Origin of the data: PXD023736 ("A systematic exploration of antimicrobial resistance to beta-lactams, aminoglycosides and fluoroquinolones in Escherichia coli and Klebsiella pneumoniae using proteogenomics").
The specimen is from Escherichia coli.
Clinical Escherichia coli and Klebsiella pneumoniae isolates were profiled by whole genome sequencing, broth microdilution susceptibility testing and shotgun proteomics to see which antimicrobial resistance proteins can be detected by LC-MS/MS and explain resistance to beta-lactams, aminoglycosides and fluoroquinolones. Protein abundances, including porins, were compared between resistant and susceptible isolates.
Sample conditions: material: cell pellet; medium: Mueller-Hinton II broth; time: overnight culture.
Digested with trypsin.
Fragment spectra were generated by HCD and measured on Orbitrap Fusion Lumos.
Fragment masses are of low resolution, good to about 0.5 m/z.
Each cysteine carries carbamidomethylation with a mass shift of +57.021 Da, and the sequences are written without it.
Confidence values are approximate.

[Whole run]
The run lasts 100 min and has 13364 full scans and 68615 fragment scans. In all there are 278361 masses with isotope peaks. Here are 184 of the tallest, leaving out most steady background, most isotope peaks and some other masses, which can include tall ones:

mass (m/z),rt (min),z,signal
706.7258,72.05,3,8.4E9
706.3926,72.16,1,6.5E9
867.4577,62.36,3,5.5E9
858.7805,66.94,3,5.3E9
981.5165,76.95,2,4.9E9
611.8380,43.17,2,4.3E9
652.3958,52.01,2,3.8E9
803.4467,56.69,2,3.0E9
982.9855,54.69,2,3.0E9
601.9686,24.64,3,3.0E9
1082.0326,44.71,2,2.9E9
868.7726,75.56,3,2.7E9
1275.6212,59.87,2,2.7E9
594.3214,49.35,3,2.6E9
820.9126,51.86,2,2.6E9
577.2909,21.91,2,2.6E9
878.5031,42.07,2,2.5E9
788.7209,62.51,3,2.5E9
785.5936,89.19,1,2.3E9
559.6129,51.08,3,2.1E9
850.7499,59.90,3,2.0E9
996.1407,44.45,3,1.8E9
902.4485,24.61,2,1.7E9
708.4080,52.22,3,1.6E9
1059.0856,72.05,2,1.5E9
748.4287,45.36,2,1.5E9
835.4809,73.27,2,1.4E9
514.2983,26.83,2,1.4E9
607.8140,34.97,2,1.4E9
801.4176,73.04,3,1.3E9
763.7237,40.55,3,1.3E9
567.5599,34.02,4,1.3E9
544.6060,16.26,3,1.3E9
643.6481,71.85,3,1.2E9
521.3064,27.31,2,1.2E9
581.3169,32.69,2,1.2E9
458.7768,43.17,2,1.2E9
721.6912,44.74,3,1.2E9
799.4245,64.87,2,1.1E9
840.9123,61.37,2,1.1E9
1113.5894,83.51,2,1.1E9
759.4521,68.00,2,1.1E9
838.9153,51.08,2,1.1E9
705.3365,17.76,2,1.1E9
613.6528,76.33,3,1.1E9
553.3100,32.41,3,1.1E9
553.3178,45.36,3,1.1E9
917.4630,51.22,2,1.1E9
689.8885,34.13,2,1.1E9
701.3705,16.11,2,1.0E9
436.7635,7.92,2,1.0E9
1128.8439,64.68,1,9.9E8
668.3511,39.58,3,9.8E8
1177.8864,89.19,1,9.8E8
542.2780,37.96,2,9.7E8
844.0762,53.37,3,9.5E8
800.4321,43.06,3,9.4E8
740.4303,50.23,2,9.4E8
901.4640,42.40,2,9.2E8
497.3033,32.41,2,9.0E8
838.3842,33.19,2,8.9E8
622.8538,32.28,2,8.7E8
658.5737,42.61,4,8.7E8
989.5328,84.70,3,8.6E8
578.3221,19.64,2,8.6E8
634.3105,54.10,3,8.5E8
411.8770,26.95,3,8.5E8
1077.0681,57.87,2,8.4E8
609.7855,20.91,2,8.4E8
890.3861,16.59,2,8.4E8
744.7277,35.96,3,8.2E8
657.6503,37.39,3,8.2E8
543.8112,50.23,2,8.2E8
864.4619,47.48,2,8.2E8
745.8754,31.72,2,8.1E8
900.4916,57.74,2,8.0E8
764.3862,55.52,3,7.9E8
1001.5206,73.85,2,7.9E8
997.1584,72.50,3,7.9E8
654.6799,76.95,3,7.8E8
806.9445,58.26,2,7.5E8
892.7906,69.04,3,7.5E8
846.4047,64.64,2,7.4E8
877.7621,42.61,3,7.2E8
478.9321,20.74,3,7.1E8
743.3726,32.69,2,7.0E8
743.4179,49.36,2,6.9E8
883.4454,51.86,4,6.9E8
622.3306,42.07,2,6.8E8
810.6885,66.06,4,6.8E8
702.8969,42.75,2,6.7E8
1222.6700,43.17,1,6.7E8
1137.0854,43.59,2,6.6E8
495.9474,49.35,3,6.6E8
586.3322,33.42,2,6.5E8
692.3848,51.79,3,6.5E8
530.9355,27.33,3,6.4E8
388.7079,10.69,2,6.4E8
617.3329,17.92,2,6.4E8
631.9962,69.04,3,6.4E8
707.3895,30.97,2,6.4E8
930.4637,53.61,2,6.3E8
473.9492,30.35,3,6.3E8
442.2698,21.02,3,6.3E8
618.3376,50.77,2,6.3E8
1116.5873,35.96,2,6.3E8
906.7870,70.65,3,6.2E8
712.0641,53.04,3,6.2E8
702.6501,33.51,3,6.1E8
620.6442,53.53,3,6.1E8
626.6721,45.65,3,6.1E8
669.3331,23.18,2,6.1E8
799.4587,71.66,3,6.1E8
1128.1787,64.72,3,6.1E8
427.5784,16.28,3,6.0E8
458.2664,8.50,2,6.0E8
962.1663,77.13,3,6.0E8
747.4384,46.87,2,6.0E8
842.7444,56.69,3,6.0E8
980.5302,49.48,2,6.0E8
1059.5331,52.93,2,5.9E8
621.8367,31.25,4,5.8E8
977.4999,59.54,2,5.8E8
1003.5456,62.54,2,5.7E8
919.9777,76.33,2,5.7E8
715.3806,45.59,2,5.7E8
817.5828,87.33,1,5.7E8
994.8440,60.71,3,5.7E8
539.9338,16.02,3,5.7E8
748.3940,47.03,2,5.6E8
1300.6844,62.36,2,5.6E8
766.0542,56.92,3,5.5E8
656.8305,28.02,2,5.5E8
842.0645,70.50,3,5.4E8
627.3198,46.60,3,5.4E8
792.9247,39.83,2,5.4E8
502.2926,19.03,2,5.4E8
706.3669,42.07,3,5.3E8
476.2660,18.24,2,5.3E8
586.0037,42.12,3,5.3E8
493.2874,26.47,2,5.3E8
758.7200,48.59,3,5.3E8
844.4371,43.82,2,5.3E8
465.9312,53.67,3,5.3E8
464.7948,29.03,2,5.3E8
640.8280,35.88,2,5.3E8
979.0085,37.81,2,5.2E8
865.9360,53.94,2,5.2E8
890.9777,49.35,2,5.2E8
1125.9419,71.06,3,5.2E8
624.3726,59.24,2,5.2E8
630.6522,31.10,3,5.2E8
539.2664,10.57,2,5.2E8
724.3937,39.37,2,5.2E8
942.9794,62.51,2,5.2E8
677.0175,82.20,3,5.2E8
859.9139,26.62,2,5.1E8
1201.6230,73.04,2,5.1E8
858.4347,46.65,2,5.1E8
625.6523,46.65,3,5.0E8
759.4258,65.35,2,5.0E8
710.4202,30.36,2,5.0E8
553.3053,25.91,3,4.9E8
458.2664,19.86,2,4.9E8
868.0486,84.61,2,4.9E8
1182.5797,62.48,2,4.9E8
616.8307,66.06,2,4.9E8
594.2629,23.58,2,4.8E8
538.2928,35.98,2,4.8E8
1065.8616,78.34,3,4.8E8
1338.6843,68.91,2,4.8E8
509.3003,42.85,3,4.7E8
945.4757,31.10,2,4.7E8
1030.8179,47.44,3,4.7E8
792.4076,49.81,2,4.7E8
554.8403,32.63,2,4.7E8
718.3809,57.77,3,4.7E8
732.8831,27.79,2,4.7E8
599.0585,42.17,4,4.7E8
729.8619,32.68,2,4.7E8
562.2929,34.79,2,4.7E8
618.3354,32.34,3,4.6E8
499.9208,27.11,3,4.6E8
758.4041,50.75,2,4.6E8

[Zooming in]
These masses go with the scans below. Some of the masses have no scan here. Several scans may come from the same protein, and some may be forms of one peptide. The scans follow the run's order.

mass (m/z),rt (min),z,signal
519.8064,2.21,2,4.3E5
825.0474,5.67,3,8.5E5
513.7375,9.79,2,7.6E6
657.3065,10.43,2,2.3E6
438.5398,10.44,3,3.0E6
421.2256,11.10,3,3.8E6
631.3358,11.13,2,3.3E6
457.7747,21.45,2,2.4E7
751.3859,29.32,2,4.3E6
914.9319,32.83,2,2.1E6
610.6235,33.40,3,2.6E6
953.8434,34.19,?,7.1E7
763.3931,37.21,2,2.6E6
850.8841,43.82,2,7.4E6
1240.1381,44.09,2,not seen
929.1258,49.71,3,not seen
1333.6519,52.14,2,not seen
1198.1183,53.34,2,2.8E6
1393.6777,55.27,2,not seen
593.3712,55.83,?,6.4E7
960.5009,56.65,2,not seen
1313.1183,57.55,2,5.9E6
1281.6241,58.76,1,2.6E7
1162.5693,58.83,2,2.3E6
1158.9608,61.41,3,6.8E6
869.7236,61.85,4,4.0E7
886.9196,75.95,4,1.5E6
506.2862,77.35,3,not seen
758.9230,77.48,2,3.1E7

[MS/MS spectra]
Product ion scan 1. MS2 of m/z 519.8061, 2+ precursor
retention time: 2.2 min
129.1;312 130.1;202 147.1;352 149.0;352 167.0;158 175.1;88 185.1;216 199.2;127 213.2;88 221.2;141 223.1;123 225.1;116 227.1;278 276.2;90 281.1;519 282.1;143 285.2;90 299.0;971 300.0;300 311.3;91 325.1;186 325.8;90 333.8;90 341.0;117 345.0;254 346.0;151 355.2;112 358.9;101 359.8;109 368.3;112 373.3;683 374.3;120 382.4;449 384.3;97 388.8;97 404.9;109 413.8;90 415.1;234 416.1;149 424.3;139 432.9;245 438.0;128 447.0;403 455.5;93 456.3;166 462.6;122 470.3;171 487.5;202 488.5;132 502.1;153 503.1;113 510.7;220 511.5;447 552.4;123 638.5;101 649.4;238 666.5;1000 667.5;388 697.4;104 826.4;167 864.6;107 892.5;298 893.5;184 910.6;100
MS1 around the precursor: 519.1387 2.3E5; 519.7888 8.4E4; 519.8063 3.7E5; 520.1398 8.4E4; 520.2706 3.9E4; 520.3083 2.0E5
First choice: KRVPANPEK (very strong, 99%)
Source protein: UvrABC system protein A (uvrA, Q8X5U9)
Peak identities:
147.1: y1
276.2: y2
373.3: y3
487.5: y4
910.6: y8
285.2: b2
384.3: b3
552.4: b5
666.5: b6
382.4: b7^2+
892.5: b8
129.1: y1-18
355.2: y3-18
649.4: b6-17
447.0: b8^2+ or y8-18^2+
374.3: y3 isotope
667.5: b6 isotope
893.5: b8 isotope

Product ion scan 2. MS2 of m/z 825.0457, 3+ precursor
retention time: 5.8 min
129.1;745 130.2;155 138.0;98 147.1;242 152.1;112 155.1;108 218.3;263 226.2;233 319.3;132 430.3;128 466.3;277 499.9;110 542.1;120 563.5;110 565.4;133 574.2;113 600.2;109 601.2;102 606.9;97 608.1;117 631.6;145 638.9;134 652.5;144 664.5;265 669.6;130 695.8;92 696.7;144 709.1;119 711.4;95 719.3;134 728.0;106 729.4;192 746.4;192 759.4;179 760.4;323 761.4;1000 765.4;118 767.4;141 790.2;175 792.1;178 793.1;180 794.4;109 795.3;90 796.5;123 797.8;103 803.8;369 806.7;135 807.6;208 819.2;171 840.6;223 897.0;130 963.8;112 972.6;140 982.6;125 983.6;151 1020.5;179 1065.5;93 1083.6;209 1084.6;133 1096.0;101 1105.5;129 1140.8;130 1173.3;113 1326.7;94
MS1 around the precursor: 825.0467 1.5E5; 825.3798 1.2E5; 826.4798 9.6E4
First choice: none found

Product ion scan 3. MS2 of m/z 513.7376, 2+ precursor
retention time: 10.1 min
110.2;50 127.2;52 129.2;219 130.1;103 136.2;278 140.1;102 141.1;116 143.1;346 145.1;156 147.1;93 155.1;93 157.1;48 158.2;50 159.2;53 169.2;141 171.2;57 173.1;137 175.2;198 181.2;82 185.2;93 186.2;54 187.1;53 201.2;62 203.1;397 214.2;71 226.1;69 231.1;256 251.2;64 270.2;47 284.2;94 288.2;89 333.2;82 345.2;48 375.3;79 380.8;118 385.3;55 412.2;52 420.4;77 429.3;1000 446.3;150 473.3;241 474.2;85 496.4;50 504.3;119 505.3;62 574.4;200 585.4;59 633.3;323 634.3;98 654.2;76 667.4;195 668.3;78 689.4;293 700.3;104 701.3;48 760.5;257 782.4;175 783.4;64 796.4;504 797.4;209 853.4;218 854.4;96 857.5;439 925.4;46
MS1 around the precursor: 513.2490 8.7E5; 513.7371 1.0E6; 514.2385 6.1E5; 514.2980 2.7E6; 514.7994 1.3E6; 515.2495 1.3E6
First choice: TEYCGQLR (very strong, 99%)
Source protein: Aspartate--tRNA ligase (aspS, P21889)
Peak identities:
175.2: y1
288.2: y2
473.3: y4
633.3: y5
796.4: y6
925.4: y7
231.1: b2
157.1: y1-18
158.2: y1-17
270.2: y2-18
203.1: a2
136.2: immonium Y
474.2: y4 isotope
634.3: y5 isotope
797.4: y6 isotope

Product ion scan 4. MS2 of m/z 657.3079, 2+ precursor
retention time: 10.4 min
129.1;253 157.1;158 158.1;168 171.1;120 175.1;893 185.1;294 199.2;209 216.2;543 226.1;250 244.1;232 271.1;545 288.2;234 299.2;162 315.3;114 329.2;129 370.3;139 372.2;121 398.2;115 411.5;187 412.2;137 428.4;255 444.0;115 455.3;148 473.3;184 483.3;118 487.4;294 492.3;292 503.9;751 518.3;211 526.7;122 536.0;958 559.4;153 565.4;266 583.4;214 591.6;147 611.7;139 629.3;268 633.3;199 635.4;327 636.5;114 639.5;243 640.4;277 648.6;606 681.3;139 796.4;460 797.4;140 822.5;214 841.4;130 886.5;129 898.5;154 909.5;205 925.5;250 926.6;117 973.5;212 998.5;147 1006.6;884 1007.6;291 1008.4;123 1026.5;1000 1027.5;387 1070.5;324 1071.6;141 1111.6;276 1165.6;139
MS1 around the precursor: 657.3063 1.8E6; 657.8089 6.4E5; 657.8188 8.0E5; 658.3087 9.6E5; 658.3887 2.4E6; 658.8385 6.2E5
Against scan 3, the neutral mass is about 287.14 Da heavier. Shared peaks include scan 3's y1, y4, y5, y6 and y7. Shifted by that mass: scan 3's b2 to 518.3 (b4 here).
First choice: MRTEYCGQLR (very strong, 99%)
Source protein: Aspartate--tRNA ligase (aspS, P21889)
Peak identities:
175.1: y1
473.3: y4
633.3: y5
796.4: y6
925.5: y7
1026.5: y8
518.3: b4
681.3: b5
841.4: b6
898.5: b7
157.1: y1-18
398.2: y3-18
455.3: y4-18
1165.6: y9-17
271.1: b2-17
372.2: b3-17
998.5: a8
1111.6: a9
288.2: b2 or y2
648.6: precursor-18^2+
797.4: y6 isotope
926.6: y7 isotope
1027.5: y8 isotope

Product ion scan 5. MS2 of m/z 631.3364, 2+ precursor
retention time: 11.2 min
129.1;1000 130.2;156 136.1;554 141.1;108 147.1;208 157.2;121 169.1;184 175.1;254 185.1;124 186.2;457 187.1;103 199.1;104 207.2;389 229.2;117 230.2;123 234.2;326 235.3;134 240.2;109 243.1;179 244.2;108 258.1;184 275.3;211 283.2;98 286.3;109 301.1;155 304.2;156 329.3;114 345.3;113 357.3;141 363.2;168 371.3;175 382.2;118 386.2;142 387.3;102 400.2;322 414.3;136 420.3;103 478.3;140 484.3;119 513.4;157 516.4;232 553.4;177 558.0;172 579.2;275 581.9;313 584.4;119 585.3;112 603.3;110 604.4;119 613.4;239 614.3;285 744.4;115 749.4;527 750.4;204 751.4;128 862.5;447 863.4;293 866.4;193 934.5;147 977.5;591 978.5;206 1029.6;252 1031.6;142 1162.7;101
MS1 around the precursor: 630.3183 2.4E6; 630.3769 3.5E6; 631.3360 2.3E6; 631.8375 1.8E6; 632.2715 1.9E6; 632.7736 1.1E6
First choice: VGKDLGLTDESK (very strong, 99%)
Source protein: Aspartate--tRNA ligase (aspS, P21889)
Peak identities:
147.1: y1
234.2: y2
363.2: y3
478.3: y4
579.2: y5
749.4: y7
862.5: y8
977.5: y9
1162.7: y11
581.9: y11^2+
157.2: b2
400.2: b4
513.4: b5
382.2: b4-18
129.1: a2
750.4: y7 isotope
863.4: y8 isotope
978.5: y9 isotope

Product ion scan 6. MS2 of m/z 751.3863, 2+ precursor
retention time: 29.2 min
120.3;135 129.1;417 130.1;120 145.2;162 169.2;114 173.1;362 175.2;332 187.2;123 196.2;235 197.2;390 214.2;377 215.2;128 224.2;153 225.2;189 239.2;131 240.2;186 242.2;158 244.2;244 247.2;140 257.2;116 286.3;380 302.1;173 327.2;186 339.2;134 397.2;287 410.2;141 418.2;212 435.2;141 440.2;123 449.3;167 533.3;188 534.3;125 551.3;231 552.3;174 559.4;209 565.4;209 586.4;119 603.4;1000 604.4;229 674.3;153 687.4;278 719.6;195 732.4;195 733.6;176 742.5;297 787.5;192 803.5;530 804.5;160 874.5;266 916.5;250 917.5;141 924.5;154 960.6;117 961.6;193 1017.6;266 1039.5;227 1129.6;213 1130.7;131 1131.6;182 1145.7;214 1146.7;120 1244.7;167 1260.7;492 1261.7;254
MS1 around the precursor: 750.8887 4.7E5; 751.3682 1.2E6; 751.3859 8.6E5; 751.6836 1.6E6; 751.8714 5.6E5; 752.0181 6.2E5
First choice: QLN[+0.9840]GATIAEPAPYR (strong, 90%)
Source protein: UvrABC system protein A (uvrA, Q8X5U9)
Peak identities:
175.2: y1
435.2: y3
603.4: y5
732.4: y6
803.5: y7
916.5: y8
1017.6: y9
1145.7: y11
1260.7: y12
687.4: y13^2+
242.2: b2
586.4: b6
418.2: y3-17
224.2: b2-18
225.2: b2-17
339.2: b3-18
397.2: b4-17
214.2: a2
1039.5: a11
742.5: precursor-18^2+
604.4: y5 isotope
804.5: y7 isotope
917.5: y8 isotope
1261.7: y12 isotope

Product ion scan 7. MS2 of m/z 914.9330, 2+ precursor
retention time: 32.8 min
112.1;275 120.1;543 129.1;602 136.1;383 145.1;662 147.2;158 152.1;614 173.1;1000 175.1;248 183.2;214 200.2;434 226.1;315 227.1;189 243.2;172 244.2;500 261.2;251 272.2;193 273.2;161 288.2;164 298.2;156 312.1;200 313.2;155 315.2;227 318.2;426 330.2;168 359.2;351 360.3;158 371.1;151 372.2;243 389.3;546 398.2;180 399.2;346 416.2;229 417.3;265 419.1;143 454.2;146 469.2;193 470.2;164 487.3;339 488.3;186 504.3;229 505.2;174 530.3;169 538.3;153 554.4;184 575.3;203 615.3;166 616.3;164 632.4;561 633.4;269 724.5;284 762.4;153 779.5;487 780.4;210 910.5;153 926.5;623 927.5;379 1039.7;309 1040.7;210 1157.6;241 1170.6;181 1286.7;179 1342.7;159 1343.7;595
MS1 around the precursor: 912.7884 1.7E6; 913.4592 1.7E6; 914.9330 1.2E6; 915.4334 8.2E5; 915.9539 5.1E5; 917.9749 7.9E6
First choice: TAAQDGDMIFFGADNKK (very strong, 99%)
Source protein: Aspartate--tRNA ligase (aspS, P21889)
Peak identities:
147.2: y1
389.3: y3
504.3: y4
575.3: y5
632.4: y6
779.5: y7
926.5: y8
1039.7: y9
1170.6: y10
1342.7: y12
173.1: b2
244.2: b3
372.2: b4
487.3: b5
129.1: y1-18
615.3: y6-17
762.4: y7-17
226.1: b3-18
469.2: b5-18
145.1: a2
120.1: immonium F
633.4: y6 isotope
780.4: y7 isotope
927.5: y8 isotope
1040.7: y9 isotope

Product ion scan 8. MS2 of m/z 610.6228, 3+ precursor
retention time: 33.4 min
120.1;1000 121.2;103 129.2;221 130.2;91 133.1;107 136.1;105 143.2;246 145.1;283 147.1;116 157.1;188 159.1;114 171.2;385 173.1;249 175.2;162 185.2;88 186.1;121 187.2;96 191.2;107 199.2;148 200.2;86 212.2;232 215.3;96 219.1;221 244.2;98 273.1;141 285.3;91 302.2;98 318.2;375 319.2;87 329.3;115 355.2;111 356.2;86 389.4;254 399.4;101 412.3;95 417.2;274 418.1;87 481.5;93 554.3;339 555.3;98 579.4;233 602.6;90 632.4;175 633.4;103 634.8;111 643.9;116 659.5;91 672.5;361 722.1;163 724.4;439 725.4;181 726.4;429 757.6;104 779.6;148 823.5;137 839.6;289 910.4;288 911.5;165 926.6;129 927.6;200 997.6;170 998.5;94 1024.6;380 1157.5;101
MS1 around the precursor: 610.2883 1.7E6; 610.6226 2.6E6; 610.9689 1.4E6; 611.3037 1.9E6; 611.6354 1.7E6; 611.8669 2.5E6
First choice: TAAQDGDMIFFGADNKK at M+1 (strong, 85%)
Source protein: Aspartate--tRNA ligase (aspS, P21889)
Peak identities:
147.1: y1
389.4: y3
632.4: y6
779.6: y7
926.6: y8
173.1: b2
244.2: b3
659.5: b7
129.2: y1-18
355.2: b4-17
145.1: a2
120.1: immonium F

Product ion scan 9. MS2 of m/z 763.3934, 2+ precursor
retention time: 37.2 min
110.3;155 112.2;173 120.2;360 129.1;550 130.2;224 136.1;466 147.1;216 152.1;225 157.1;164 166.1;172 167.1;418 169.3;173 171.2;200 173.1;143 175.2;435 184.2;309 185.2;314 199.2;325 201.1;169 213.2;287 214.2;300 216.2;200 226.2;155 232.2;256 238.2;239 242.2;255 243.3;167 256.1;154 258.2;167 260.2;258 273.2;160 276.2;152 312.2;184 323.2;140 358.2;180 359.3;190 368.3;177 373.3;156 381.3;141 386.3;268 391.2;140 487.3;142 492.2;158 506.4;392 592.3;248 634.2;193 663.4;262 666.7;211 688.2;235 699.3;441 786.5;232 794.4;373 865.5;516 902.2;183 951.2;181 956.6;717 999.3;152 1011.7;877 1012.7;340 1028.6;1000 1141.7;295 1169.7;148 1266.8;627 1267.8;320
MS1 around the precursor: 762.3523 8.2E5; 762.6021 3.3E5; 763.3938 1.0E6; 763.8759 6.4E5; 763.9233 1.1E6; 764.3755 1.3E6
First choice: QMPSAPQGLEQLAR (very strong, 99%)
Source protein: Thiamine-phosphate synthase (thiE, Q8X6Y0)
Peak identities:
175.2: y1
359.3: y3
487.3: y4
786.5: y7
1011.7: y9
506.4: y9^2+
1169.7: y11
1266.8: y12
634.2: y12^2+
699.3: y13^2+
260.2: b2
157.1: y1-18
242.2: b2-18
232.2: a2
1012.7: y9 isotope
1267.8: y12 isotope

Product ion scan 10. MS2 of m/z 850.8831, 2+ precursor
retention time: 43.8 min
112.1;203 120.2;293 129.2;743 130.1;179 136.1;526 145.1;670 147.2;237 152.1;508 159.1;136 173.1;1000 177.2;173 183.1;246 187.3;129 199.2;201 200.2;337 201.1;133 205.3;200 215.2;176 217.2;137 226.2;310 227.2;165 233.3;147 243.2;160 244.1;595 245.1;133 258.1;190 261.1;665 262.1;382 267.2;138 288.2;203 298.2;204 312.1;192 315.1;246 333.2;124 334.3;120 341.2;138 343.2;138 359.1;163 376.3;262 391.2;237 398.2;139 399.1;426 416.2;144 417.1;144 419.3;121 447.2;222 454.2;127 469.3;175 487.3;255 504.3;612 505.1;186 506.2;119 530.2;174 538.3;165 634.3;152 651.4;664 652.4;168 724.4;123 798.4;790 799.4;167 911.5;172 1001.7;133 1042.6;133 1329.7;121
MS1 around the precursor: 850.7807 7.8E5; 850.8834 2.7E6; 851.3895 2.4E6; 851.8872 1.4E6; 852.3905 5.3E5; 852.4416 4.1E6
Against scan 7, the neutral mass is about 128.10 Da lighter. Shared peaks include that scan's b2, b3, b5 and y1. Moved by the same mass: that scan's y3 to 261.1 (y2 here), y4 to 376.3 (y3 here), y5 to 447.2 (y4 here), y6 to 504.3 (y5 here), y7 to 651.4 (y6 here).
First choice: TAAQDGDMIFFGADNK (very strong, 99%)
Source protein: Aspartate--tRNA ligase (aspS, P21889)
Peak identities:
147.2: y1
261.1: y2
376.3: y3
447.2: y4
504.3: y5
651.4: y6
798.4: y7
911.5: y8
1042.6: y9
1329.7: y12
173.1: b2
244.1: b3
487.3: b5
129.2: y1-18
243.2: y2-18
359.1: y3-17
634.3: y6-17
226.2: b3-18
469.3: b5-18
145.1: a2
120.2: immonium F
505.1: y5 isotope
652.4: y6 isotope
799.4: y7 isotope

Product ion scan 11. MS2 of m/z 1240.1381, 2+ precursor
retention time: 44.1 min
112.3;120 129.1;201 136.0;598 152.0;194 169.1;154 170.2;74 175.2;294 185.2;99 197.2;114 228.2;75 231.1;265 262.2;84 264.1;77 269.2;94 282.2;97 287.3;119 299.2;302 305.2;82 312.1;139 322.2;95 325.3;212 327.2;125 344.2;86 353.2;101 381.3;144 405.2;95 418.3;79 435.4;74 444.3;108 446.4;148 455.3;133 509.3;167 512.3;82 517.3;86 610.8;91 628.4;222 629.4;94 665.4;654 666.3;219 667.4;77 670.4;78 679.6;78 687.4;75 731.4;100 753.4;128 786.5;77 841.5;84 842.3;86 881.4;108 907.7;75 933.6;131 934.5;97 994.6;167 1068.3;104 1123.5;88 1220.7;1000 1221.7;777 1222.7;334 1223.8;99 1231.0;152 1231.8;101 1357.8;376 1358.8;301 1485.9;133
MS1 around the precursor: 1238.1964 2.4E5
First choice: unknown

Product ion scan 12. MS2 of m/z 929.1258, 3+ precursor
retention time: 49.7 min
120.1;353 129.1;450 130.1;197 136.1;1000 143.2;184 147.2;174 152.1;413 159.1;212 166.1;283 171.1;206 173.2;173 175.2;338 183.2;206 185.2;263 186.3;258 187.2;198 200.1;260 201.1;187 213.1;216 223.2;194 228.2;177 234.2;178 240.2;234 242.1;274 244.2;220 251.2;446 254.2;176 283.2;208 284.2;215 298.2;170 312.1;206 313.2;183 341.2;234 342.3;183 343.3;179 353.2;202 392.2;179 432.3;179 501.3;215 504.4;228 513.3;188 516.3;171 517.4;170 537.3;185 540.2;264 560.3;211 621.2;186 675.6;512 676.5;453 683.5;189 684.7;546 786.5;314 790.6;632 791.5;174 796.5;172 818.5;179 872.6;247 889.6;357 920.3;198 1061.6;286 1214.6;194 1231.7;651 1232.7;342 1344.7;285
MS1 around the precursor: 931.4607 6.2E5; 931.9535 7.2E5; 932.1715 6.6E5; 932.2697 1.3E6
First choice: IHNGDMQQTVFGILGINEEEQREK (very strong, 99%)
Source protein: Aspartate--tRNA ligase (aspS, P21889)
Peak identities:
147.2: y1
432.3: y3
560.3: y4
818.5: y6
1061.6: y8
1231.7: y10
1344.7: y11
251.2: b2
183.2: b3^2+
537.3: b5
796.5: b7
513.3: b9^2+
920.3: b17^2+
129.1: y1-18
1214.6: y10-17
223.2: a2
120.1: immonium F
1232.7: y10 isotope

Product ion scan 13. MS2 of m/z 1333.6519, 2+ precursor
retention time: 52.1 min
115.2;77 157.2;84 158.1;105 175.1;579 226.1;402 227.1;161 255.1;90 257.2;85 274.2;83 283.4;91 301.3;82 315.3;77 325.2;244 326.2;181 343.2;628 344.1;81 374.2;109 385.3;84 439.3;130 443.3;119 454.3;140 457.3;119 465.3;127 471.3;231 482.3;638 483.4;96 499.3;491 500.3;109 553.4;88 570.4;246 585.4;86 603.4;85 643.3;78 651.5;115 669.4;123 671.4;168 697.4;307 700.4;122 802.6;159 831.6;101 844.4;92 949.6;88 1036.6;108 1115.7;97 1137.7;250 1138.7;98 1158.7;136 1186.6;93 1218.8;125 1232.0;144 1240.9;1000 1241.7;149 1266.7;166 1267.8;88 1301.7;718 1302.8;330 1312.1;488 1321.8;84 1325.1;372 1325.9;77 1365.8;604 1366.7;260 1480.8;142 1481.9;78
First choice: ADRQPEFTQIDVETSFMTAPQVR (very strong, 99%)
Source protein: Aspartate--tRNA ligase (aspS, P21889)
Peak identities:
175.1: y1
274.2: y2
499.3: y4
570.4: y5
671.4: y6
802.6: y7
949.6: y8
1036.6: y9
1137.7: y10
1266.7: y11
1365.8: y12
1480.8: y13
1240.9: y21^2+
343.2: b3
471.3: b4
697.4: b6
844.4: b7
1186.6: b10
1301.7: b11
651.5: b11^2+
157.2: y1-18
158.1: y1-17
257.2: y2-17
385.3: y3-17
482.3: y4-17
553.4: y5-17
325.2: b3-18
454.3: b4-17
315.3: a3
443.3: a4
669.4: a6
1158.7: a10
1325.1: precursor-18^2+
483.4: y4-17 isotope
500.3: y4 isotope
1138.7: y10 isotope
1267.8: y11 isotope
1302.8: b11 isotope
1366.7: y12 isotope
1481.9: y13 isotope

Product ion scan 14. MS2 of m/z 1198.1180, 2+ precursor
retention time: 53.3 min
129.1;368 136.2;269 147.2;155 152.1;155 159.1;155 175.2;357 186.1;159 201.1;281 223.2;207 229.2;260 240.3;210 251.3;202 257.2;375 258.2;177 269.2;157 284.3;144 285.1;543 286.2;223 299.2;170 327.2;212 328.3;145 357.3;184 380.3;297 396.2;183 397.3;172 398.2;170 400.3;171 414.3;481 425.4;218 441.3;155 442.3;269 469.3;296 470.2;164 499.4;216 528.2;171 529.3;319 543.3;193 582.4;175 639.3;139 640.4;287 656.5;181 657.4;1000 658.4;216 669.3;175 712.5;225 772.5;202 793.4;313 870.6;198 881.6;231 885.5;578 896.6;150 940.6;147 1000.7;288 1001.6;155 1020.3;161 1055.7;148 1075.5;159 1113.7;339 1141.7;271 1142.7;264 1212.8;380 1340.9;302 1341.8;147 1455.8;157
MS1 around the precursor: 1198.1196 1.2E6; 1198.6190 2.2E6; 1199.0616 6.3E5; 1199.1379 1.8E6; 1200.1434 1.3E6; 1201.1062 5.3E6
First choice: DIQGLEHFDKVIDIDQSPIGR (very strong, 99%)
Source protein: UvrABC system protein A (uvrA, Q8X5U9)
Peak identities:
175.2: y1
442.3: y4
529.3: y5
657.4: y6
772.5: y7
885.5: y8
1000.7: y9
1113.7: y10
1212.8: y11
1340.9: y12
1455.8: y13
870.6: y15^2+
1020.3: y18^2+
229.2: b2
357.3: b3
414.3: b4
656.5: b6
793.4: b7
940.6: b8
1055.7: b9
327.2: y3-18
425.4: y4-17
640.4: y6-17
396.2: b4-18
639.3: b6-17
201.1: a2
499.4: a5
658.4: y6 isotope
1001.6: y9 isotope
1341.8: y12 isotope

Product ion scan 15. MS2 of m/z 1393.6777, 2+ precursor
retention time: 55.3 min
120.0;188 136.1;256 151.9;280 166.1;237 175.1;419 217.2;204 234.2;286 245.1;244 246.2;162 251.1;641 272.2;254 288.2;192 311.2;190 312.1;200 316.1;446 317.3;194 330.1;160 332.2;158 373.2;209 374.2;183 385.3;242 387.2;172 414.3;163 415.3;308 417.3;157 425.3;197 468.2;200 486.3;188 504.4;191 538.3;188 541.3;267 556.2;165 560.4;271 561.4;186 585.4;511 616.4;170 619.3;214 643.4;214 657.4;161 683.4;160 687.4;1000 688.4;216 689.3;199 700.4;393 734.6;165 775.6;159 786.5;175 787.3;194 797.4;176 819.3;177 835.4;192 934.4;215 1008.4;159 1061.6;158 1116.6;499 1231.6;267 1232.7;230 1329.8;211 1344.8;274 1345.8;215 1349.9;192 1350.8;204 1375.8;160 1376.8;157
Relative to scan 12, this peptide measures about 0.99 Da heavier. The peaks in common include scan 12's b2, y4, y8, y10 and y11.
First choice: IHN[+0.9840]GDMQQTVFGILGINEEEQREK (moderate, 80%)
Source protein: Aspartate--tRNA ligase (aspS, P21889), if the peptide is right
Peak identities:
560.4: y4
1061.6: y8
1231.6: y10
1344.8: y11
251.1: b2
538.3: b5
797.4: b7
1329.8: b12
414.3: y3-18
415.3: y3-17
1008.4: b9-18
120.0: immonium F
1232.7: y10 isotope
1345.8: y11 isotope

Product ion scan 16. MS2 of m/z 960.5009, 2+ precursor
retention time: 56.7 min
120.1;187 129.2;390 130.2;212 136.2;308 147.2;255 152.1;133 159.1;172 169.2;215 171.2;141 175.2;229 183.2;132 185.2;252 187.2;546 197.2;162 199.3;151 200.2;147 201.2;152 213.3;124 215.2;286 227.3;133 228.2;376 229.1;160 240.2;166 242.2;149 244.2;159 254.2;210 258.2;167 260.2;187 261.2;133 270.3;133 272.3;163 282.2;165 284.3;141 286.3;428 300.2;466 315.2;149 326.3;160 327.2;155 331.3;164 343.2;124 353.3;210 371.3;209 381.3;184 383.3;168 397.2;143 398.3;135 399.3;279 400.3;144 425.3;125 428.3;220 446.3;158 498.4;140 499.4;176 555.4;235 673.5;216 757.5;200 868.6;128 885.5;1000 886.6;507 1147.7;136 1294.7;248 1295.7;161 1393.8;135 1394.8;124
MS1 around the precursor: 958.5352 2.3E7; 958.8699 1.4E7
First choice: EGIVQVFFDPDRADALK (very strong, 99%)
Source protein: Aspartate--tRNA ligase (aspS, P21889)
Peak identities:
147.2: y1
260.2: y2
331.3: y3
446.3: y4
673.5: y6
885.5: y8
1147.7: y10
1294.7: y11
1393.8: y12
187.2: b2
300.2: b3
399.3: b4
129.2: y1-18
242.2: y2-18
428.3: y4-18
868.6: y8-17
282.2: b3-18
381.3: b4-18
159.1: a2
272.3: a3
371.3: a4
499.4: a5 or y5-18
120.1: immonium F
886.6: y8 isotope
1295.7: y11 isotope
1394.8: y12 isotope

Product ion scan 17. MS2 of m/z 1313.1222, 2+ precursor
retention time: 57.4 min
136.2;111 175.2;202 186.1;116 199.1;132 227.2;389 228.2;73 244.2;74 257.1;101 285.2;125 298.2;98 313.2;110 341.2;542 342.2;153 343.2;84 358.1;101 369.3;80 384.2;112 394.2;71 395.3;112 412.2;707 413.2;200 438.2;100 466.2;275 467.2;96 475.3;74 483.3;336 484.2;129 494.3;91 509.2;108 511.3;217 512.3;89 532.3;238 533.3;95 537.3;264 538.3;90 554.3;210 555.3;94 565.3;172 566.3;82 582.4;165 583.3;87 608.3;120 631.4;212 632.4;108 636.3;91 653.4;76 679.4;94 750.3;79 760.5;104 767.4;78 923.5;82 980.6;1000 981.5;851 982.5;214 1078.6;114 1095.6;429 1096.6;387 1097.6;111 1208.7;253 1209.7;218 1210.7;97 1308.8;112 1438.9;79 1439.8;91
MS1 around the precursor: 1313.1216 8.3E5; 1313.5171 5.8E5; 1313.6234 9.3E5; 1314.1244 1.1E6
First choice: AAPENAVANAYDMVIN[+0.9840]GYEVGGGSVR (strong, 95%)
Source protein: Aspartate--tRNA ligase (aspS, P21889)
Peak identities:
175.2: y1
475.3: y5
532.3: y6
631.4: y7
760.5: y8
923.5: y9
980.6: y10
1095.6: y11
1208.7: y12
1438.9: y14
369.3: b4
483.3: b5
554.3: b6
653.4: b7
257.1: y2-17
1078.6: y11-17
466.2: b5-17
537.3: b6-17
636.3: b7-17
341.2: a4
136.2: immonium Y
467.2: b5-17 isotope
484.2: b5 isotope
533.3: y6 isotope
538.3: b6-17 isotope
555.3: b6 isotope
632.4: y7 isotope
1209.7: y12 isotope

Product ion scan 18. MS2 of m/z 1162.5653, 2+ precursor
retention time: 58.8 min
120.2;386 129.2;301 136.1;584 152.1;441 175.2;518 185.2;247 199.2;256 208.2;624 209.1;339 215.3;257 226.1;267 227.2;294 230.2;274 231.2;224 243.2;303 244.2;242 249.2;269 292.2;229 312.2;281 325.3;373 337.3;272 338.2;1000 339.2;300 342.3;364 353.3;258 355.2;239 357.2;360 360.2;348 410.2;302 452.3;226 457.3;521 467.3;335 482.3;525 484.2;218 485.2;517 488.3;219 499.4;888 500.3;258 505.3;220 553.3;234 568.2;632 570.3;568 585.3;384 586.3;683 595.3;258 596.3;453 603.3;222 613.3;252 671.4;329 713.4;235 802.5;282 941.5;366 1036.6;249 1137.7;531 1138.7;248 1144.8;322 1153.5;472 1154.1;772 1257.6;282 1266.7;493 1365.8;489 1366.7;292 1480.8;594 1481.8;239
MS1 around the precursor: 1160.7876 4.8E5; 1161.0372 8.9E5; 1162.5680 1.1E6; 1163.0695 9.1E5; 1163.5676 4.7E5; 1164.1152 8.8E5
Relative to scan 13, this peptide measures about 342.17 Da lighter. Recurring here: that scan's y5, y6, y7, y9, y10, y11, y12 and y13. Shifted by that mass: scan 13's b6 to 355.2 (b3 here).
First choice: QPEFTQIDVETSFMTAPQVR (very strong, 99%)
Source protein: Aspartate--tRNA ligase (aspS, P21889)
Peak identities:
175.2: y1
499.4: y4
570.3: y5
671.4: y6
802.5: y7
1036.6: y9
1137.7: y10
1266.7: y11
1365.8: y12
1480.8: y13
226.1: b2
355.2: b3
603.3: b5
553.3: y5-17
208.2: b2-18
337.3: b3-18
338.2: b3-17
484.2: b4-18
485.2: b4-17
585.3: b5-18
586.3: b5-17
713.4: b6-18
941.5: b8-18
1153.5: precursor-18^2+
120.2: immonium F
500.3: y4 isotope
1138.7: y10 isotope
1366.7: y12 isotope
1481.8: y13 isotope

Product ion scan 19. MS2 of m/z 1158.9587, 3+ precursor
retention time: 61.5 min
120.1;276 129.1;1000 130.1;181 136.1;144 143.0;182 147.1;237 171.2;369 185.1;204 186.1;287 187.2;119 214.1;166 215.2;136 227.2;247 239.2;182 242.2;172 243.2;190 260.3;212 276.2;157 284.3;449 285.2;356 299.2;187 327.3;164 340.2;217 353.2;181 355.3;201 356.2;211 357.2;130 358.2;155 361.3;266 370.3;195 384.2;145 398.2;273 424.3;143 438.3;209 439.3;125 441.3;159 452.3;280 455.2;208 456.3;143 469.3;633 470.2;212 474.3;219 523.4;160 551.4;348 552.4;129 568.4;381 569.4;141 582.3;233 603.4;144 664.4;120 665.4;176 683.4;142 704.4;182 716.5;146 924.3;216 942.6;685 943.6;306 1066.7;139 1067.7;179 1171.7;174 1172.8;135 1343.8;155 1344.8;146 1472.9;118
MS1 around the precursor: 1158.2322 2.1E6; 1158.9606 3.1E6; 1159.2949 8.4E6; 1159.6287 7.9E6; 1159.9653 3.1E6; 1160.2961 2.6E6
First choice: VAIANVLKEEGFIEDFKVEGDTKPELELTLK (very strong, 99%)
Source protein: Small ribosomal subunit protein uS8 (rpsH, P0A7W9)
Peak identities:
147.1: y1
260.3: y2
361.3: y3
474.3: y4
603.4: y5
716.5: y6
942.6: y8
1171.7: y10
1343.8: y12
1472.9: y13
924.3: y16^2+
171.2: b2
284.3: b3
355.3: b4
469.3: b5
568.4: b6
1067.7: b10
1066.7: b19^2+
129.1: y1-18
242.2: y2-18
243.2: y2-17
452.3: b5-17
551.4: b6-17
664.4: b7-17
327.3: a4
441.3: a5
120.1: immonium F
470.2: b5 isotope
552.4: b6-17 isotope
569.4: b6 isotope
943.6: y8 isotope
1172.8: y10 isotope
1344.8: y12 isotope

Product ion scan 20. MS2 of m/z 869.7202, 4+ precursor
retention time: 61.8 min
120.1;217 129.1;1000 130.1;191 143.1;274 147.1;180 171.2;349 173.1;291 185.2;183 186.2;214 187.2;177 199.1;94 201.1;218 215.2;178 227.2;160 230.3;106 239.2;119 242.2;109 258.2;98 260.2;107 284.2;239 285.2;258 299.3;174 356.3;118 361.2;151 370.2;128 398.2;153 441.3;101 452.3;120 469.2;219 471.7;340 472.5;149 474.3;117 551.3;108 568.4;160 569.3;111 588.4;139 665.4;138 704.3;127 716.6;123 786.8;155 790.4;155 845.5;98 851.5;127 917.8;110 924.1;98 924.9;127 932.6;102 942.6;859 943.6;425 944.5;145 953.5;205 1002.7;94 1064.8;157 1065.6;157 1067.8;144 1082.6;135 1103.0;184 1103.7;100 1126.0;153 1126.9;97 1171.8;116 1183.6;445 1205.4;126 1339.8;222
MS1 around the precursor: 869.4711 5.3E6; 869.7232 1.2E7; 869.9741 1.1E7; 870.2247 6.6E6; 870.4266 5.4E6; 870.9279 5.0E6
First choice: VAIANVLKEEGFIEDFKVEGDTKPELELTLK at M+1 (weak, 60%); or VAIAN[+0.9840]VLKEEGFIEDFKVEGDTKPELELTLK (very weak, 5%)
Deamidation and a 13C precursor both add about 1 Da.
Source protein: Small ribosomal subunit protein uS8 (rpsH, P0A7W9), if the peptide is right
Peak identities for the first candidate:
147.1: y1
260.2: y2
361.2: y3
474.3: y4
716.6: y6
845.5: y7
942.6: y8
471.7: y8^2+
1171.8: y10
924.1: y16^2+
1064.8: y28^3+
171.2: b2
284.2: b3
469.2: b5
568.4: b6
1067.8: b10
129.1: y1-18
551.3: b6-17
143.1: a2
441.3: a5
120.1: immonium F
943.6: y8 isotope

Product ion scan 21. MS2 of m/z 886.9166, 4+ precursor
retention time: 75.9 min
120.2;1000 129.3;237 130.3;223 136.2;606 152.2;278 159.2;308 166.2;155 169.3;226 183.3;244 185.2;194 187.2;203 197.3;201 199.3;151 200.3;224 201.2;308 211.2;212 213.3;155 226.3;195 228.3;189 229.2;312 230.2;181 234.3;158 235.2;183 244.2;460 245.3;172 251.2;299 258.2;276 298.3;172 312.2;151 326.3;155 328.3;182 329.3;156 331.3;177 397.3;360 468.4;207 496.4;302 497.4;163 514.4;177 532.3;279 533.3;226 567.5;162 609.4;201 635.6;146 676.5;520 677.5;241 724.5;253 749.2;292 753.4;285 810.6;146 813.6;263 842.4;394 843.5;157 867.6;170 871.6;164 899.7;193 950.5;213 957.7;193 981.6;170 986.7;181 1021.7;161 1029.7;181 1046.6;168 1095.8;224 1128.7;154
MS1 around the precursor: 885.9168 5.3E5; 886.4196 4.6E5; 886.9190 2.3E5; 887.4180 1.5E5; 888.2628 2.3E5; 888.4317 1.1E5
First choice: WAPLWVIDFPMFEDDGEGGLTAM[+15.9949]HHPFTSPK (strong, 85%)
Source protein: Aspartate--tRNA ligase (aspS, P21889)
Peak identities:
244.2: y2
331.3: y3
166.2: y3^2+
676.5: y6
950.5: y8
635.6: y11^2+
899.7: y17^2+
1021.7: y19^2+
258.2: b2
468.4: b4
753.4: b6
981.6: b8
1128.7: b9
813.6: y7 or y15^2+
120.2: immonium F
159.2: immonium W
677.5: y6 isotope

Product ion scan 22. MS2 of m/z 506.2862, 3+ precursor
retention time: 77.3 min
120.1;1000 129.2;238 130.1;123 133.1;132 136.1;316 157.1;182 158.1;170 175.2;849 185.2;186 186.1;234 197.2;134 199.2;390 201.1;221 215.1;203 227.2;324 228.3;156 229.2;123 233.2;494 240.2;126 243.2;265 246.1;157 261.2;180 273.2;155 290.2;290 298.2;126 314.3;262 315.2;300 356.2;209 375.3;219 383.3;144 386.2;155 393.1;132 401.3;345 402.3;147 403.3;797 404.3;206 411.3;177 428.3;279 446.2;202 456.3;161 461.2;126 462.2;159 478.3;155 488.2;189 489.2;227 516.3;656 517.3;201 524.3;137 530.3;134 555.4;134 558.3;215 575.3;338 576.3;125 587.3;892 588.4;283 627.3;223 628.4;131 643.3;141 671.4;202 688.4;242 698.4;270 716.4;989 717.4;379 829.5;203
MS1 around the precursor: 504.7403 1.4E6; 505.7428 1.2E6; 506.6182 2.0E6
First choice: FLNAEIIEAILDR (very strong, 99%)
Source protein: a variant or close relative of Aspartate--tRNA ligase (aspS, P21889)
Peak identities:
175.2: y1
290.2: y2
403.3: y3
516.3: y4
587.3: y5
716.4: y6
829.5: y7
261.2: b2
375.3: b3
446.2: b4
575.3: b5
688.4: b6
401.3: b7^2+
157.1: y1-18
273.2: y2-17
386.2: y3-17
243.2: b2-18
428.3: b4-18
233.2: a2
558.3: b5-17 or b10^2+
120.1: immonium F
404.3: y3 isotope
517.3: y4 isotope
576.3: b5 isotope
588.4: y5 isotope
717.4: y6 isotope

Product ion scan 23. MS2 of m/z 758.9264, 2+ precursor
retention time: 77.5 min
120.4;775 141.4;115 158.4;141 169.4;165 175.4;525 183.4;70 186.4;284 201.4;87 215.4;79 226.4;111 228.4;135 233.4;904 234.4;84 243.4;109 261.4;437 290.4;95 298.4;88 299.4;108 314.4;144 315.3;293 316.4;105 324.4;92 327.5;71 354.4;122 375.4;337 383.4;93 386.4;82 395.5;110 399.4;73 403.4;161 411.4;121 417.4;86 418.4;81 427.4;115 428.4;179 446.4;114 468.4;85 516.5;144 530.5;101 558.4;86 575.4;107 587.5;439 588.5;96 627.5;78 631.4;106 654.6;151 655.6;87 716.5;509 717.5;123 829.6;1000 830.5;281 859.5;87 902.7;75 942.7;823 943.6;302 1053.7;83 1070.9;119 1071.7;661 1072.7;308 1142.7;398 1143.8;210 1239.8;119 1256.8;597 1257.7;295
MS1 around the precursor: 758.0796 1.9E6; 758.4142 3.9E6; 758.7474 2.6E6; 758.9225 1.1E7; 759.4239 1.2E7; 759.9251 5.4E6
The same neutral mass as scan 22, in a different charge state and at about the same time. Shared peaks include that scan's b5, y1, y2, y3, y4, y5, y6 and y7.
First choice: FLNAEIIEAILDR (very strong, 99%)
Source protein: a variant or close relative of Aspartate--tRNA ligase (aspS, P21889)
Peak identities:
175.4: y1
290.4: y2
403.4: y3
516.5: y4
587.5: y5
716.5: y6
829.6: y7
942.7: y8
1071.7: y9
1142.7: y10
1256.8: y11
261.4: b2
375.4: b3
446.4: b4
575.4: b5
386.4: y3-17
1053.7: y9-18
1239.8: y11-17
428.4: b4-18
558.4: b5-17
233.4: a2
902.7: a8
588.5: y5 isotope
717.5: y6 isotope
830.5: y7 isotope
943.6: y8 isotope
1072.7: y9 isotope
1143.8: y10 isotope
1257.7: y11 isotope

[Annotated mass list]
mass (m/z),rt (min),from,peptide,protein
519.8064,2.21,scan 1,KRVPANPEK,uvrA
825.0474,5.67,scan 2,not assigned,-
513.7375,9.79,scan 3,TEYCGQLR,aspS
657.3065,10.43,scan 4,MRTEYCGQLR,aspS
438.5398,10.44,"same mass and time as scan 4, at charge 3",MRTEYCGQLR,aspS
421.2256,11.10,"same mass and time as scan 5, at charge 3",VGKDLGLTDESK,aspS
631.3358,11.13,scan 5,VGKDLGLTDESK,aspS
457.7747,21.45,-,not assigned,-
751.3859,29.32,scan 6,QLN[+0.9840]GATIAEPAPYR,uvrA
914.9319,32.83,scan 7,TAAQDGDMIFFGADNKK,aspS
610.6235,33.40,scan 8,TAAQDGDMIFFGADNKK at M+1,aspS
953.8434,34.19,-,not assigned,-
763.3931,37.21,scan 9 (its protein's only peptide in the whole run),QMPSAPQGLEQLAR,thiE (rests on one peptide)
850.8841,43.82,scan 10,TAAQDGDMIFFGADNK,aspS
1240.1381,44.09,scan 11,not assigned,-
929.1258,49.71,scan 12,IHNGDMQQTVFGILGINEEEQREK,aspS
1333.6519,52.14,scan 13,ADRQPEFTQIDVETSFMTAPQVR,aspS
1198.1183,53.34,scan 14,DIQGLEHFDKVIDIDQSPIGR,uvrA
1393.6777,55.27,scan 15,IHN[+0.9840]GDMQQTVFGILGINEEEQREK (uncertain),"aspS, if the peptide is right"
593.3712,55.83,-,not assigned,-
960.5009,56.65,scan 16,EGIVQVFFDPDRADALK,aspS
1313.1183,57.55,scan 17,AAPENAVANAYDMVIN[+0.9840]GYEVGGGSVR,aspS
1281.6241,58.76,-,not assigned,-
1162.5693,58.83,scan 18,QPEFTQIDVETSFMTAPQVR,aspS
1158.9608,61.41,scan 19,VAIANVLKEEGFIEDFKVEGDTKPELELTLK,rpsH
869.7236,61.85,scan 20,VAIANVLKEEGFIEDFKVEGDTKPELELTLK at M+1 (uncertain),"rpsH, if the peptide is right"
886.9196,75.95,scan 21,WAPLWVIDFPMFEDDGEGGLTAM[+15.9949]HHPFTSPK,aspS
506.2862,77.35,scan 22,FLNAEIIEAILDR,a variant or close relative of aspS
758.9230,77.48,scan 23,FLNAEIIEAILDR,a variant or close relative of aspS

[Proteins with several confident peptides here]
- Scans 1, 6 and 14: 3 peptides of UvrABC system protein A (uvrA, Q8X5U9). These scans cover residues 603-611 and 661-695 of its 940 residues.
- Scans 3, 4, 5, 7, 8, 10, 12, 13, 16, 17, 18, 21, 22 and 23: 12 peptides of Aspartate--tRNA ligase (aspS, P21889) or of its close relatives. Scan 15 may belong here too.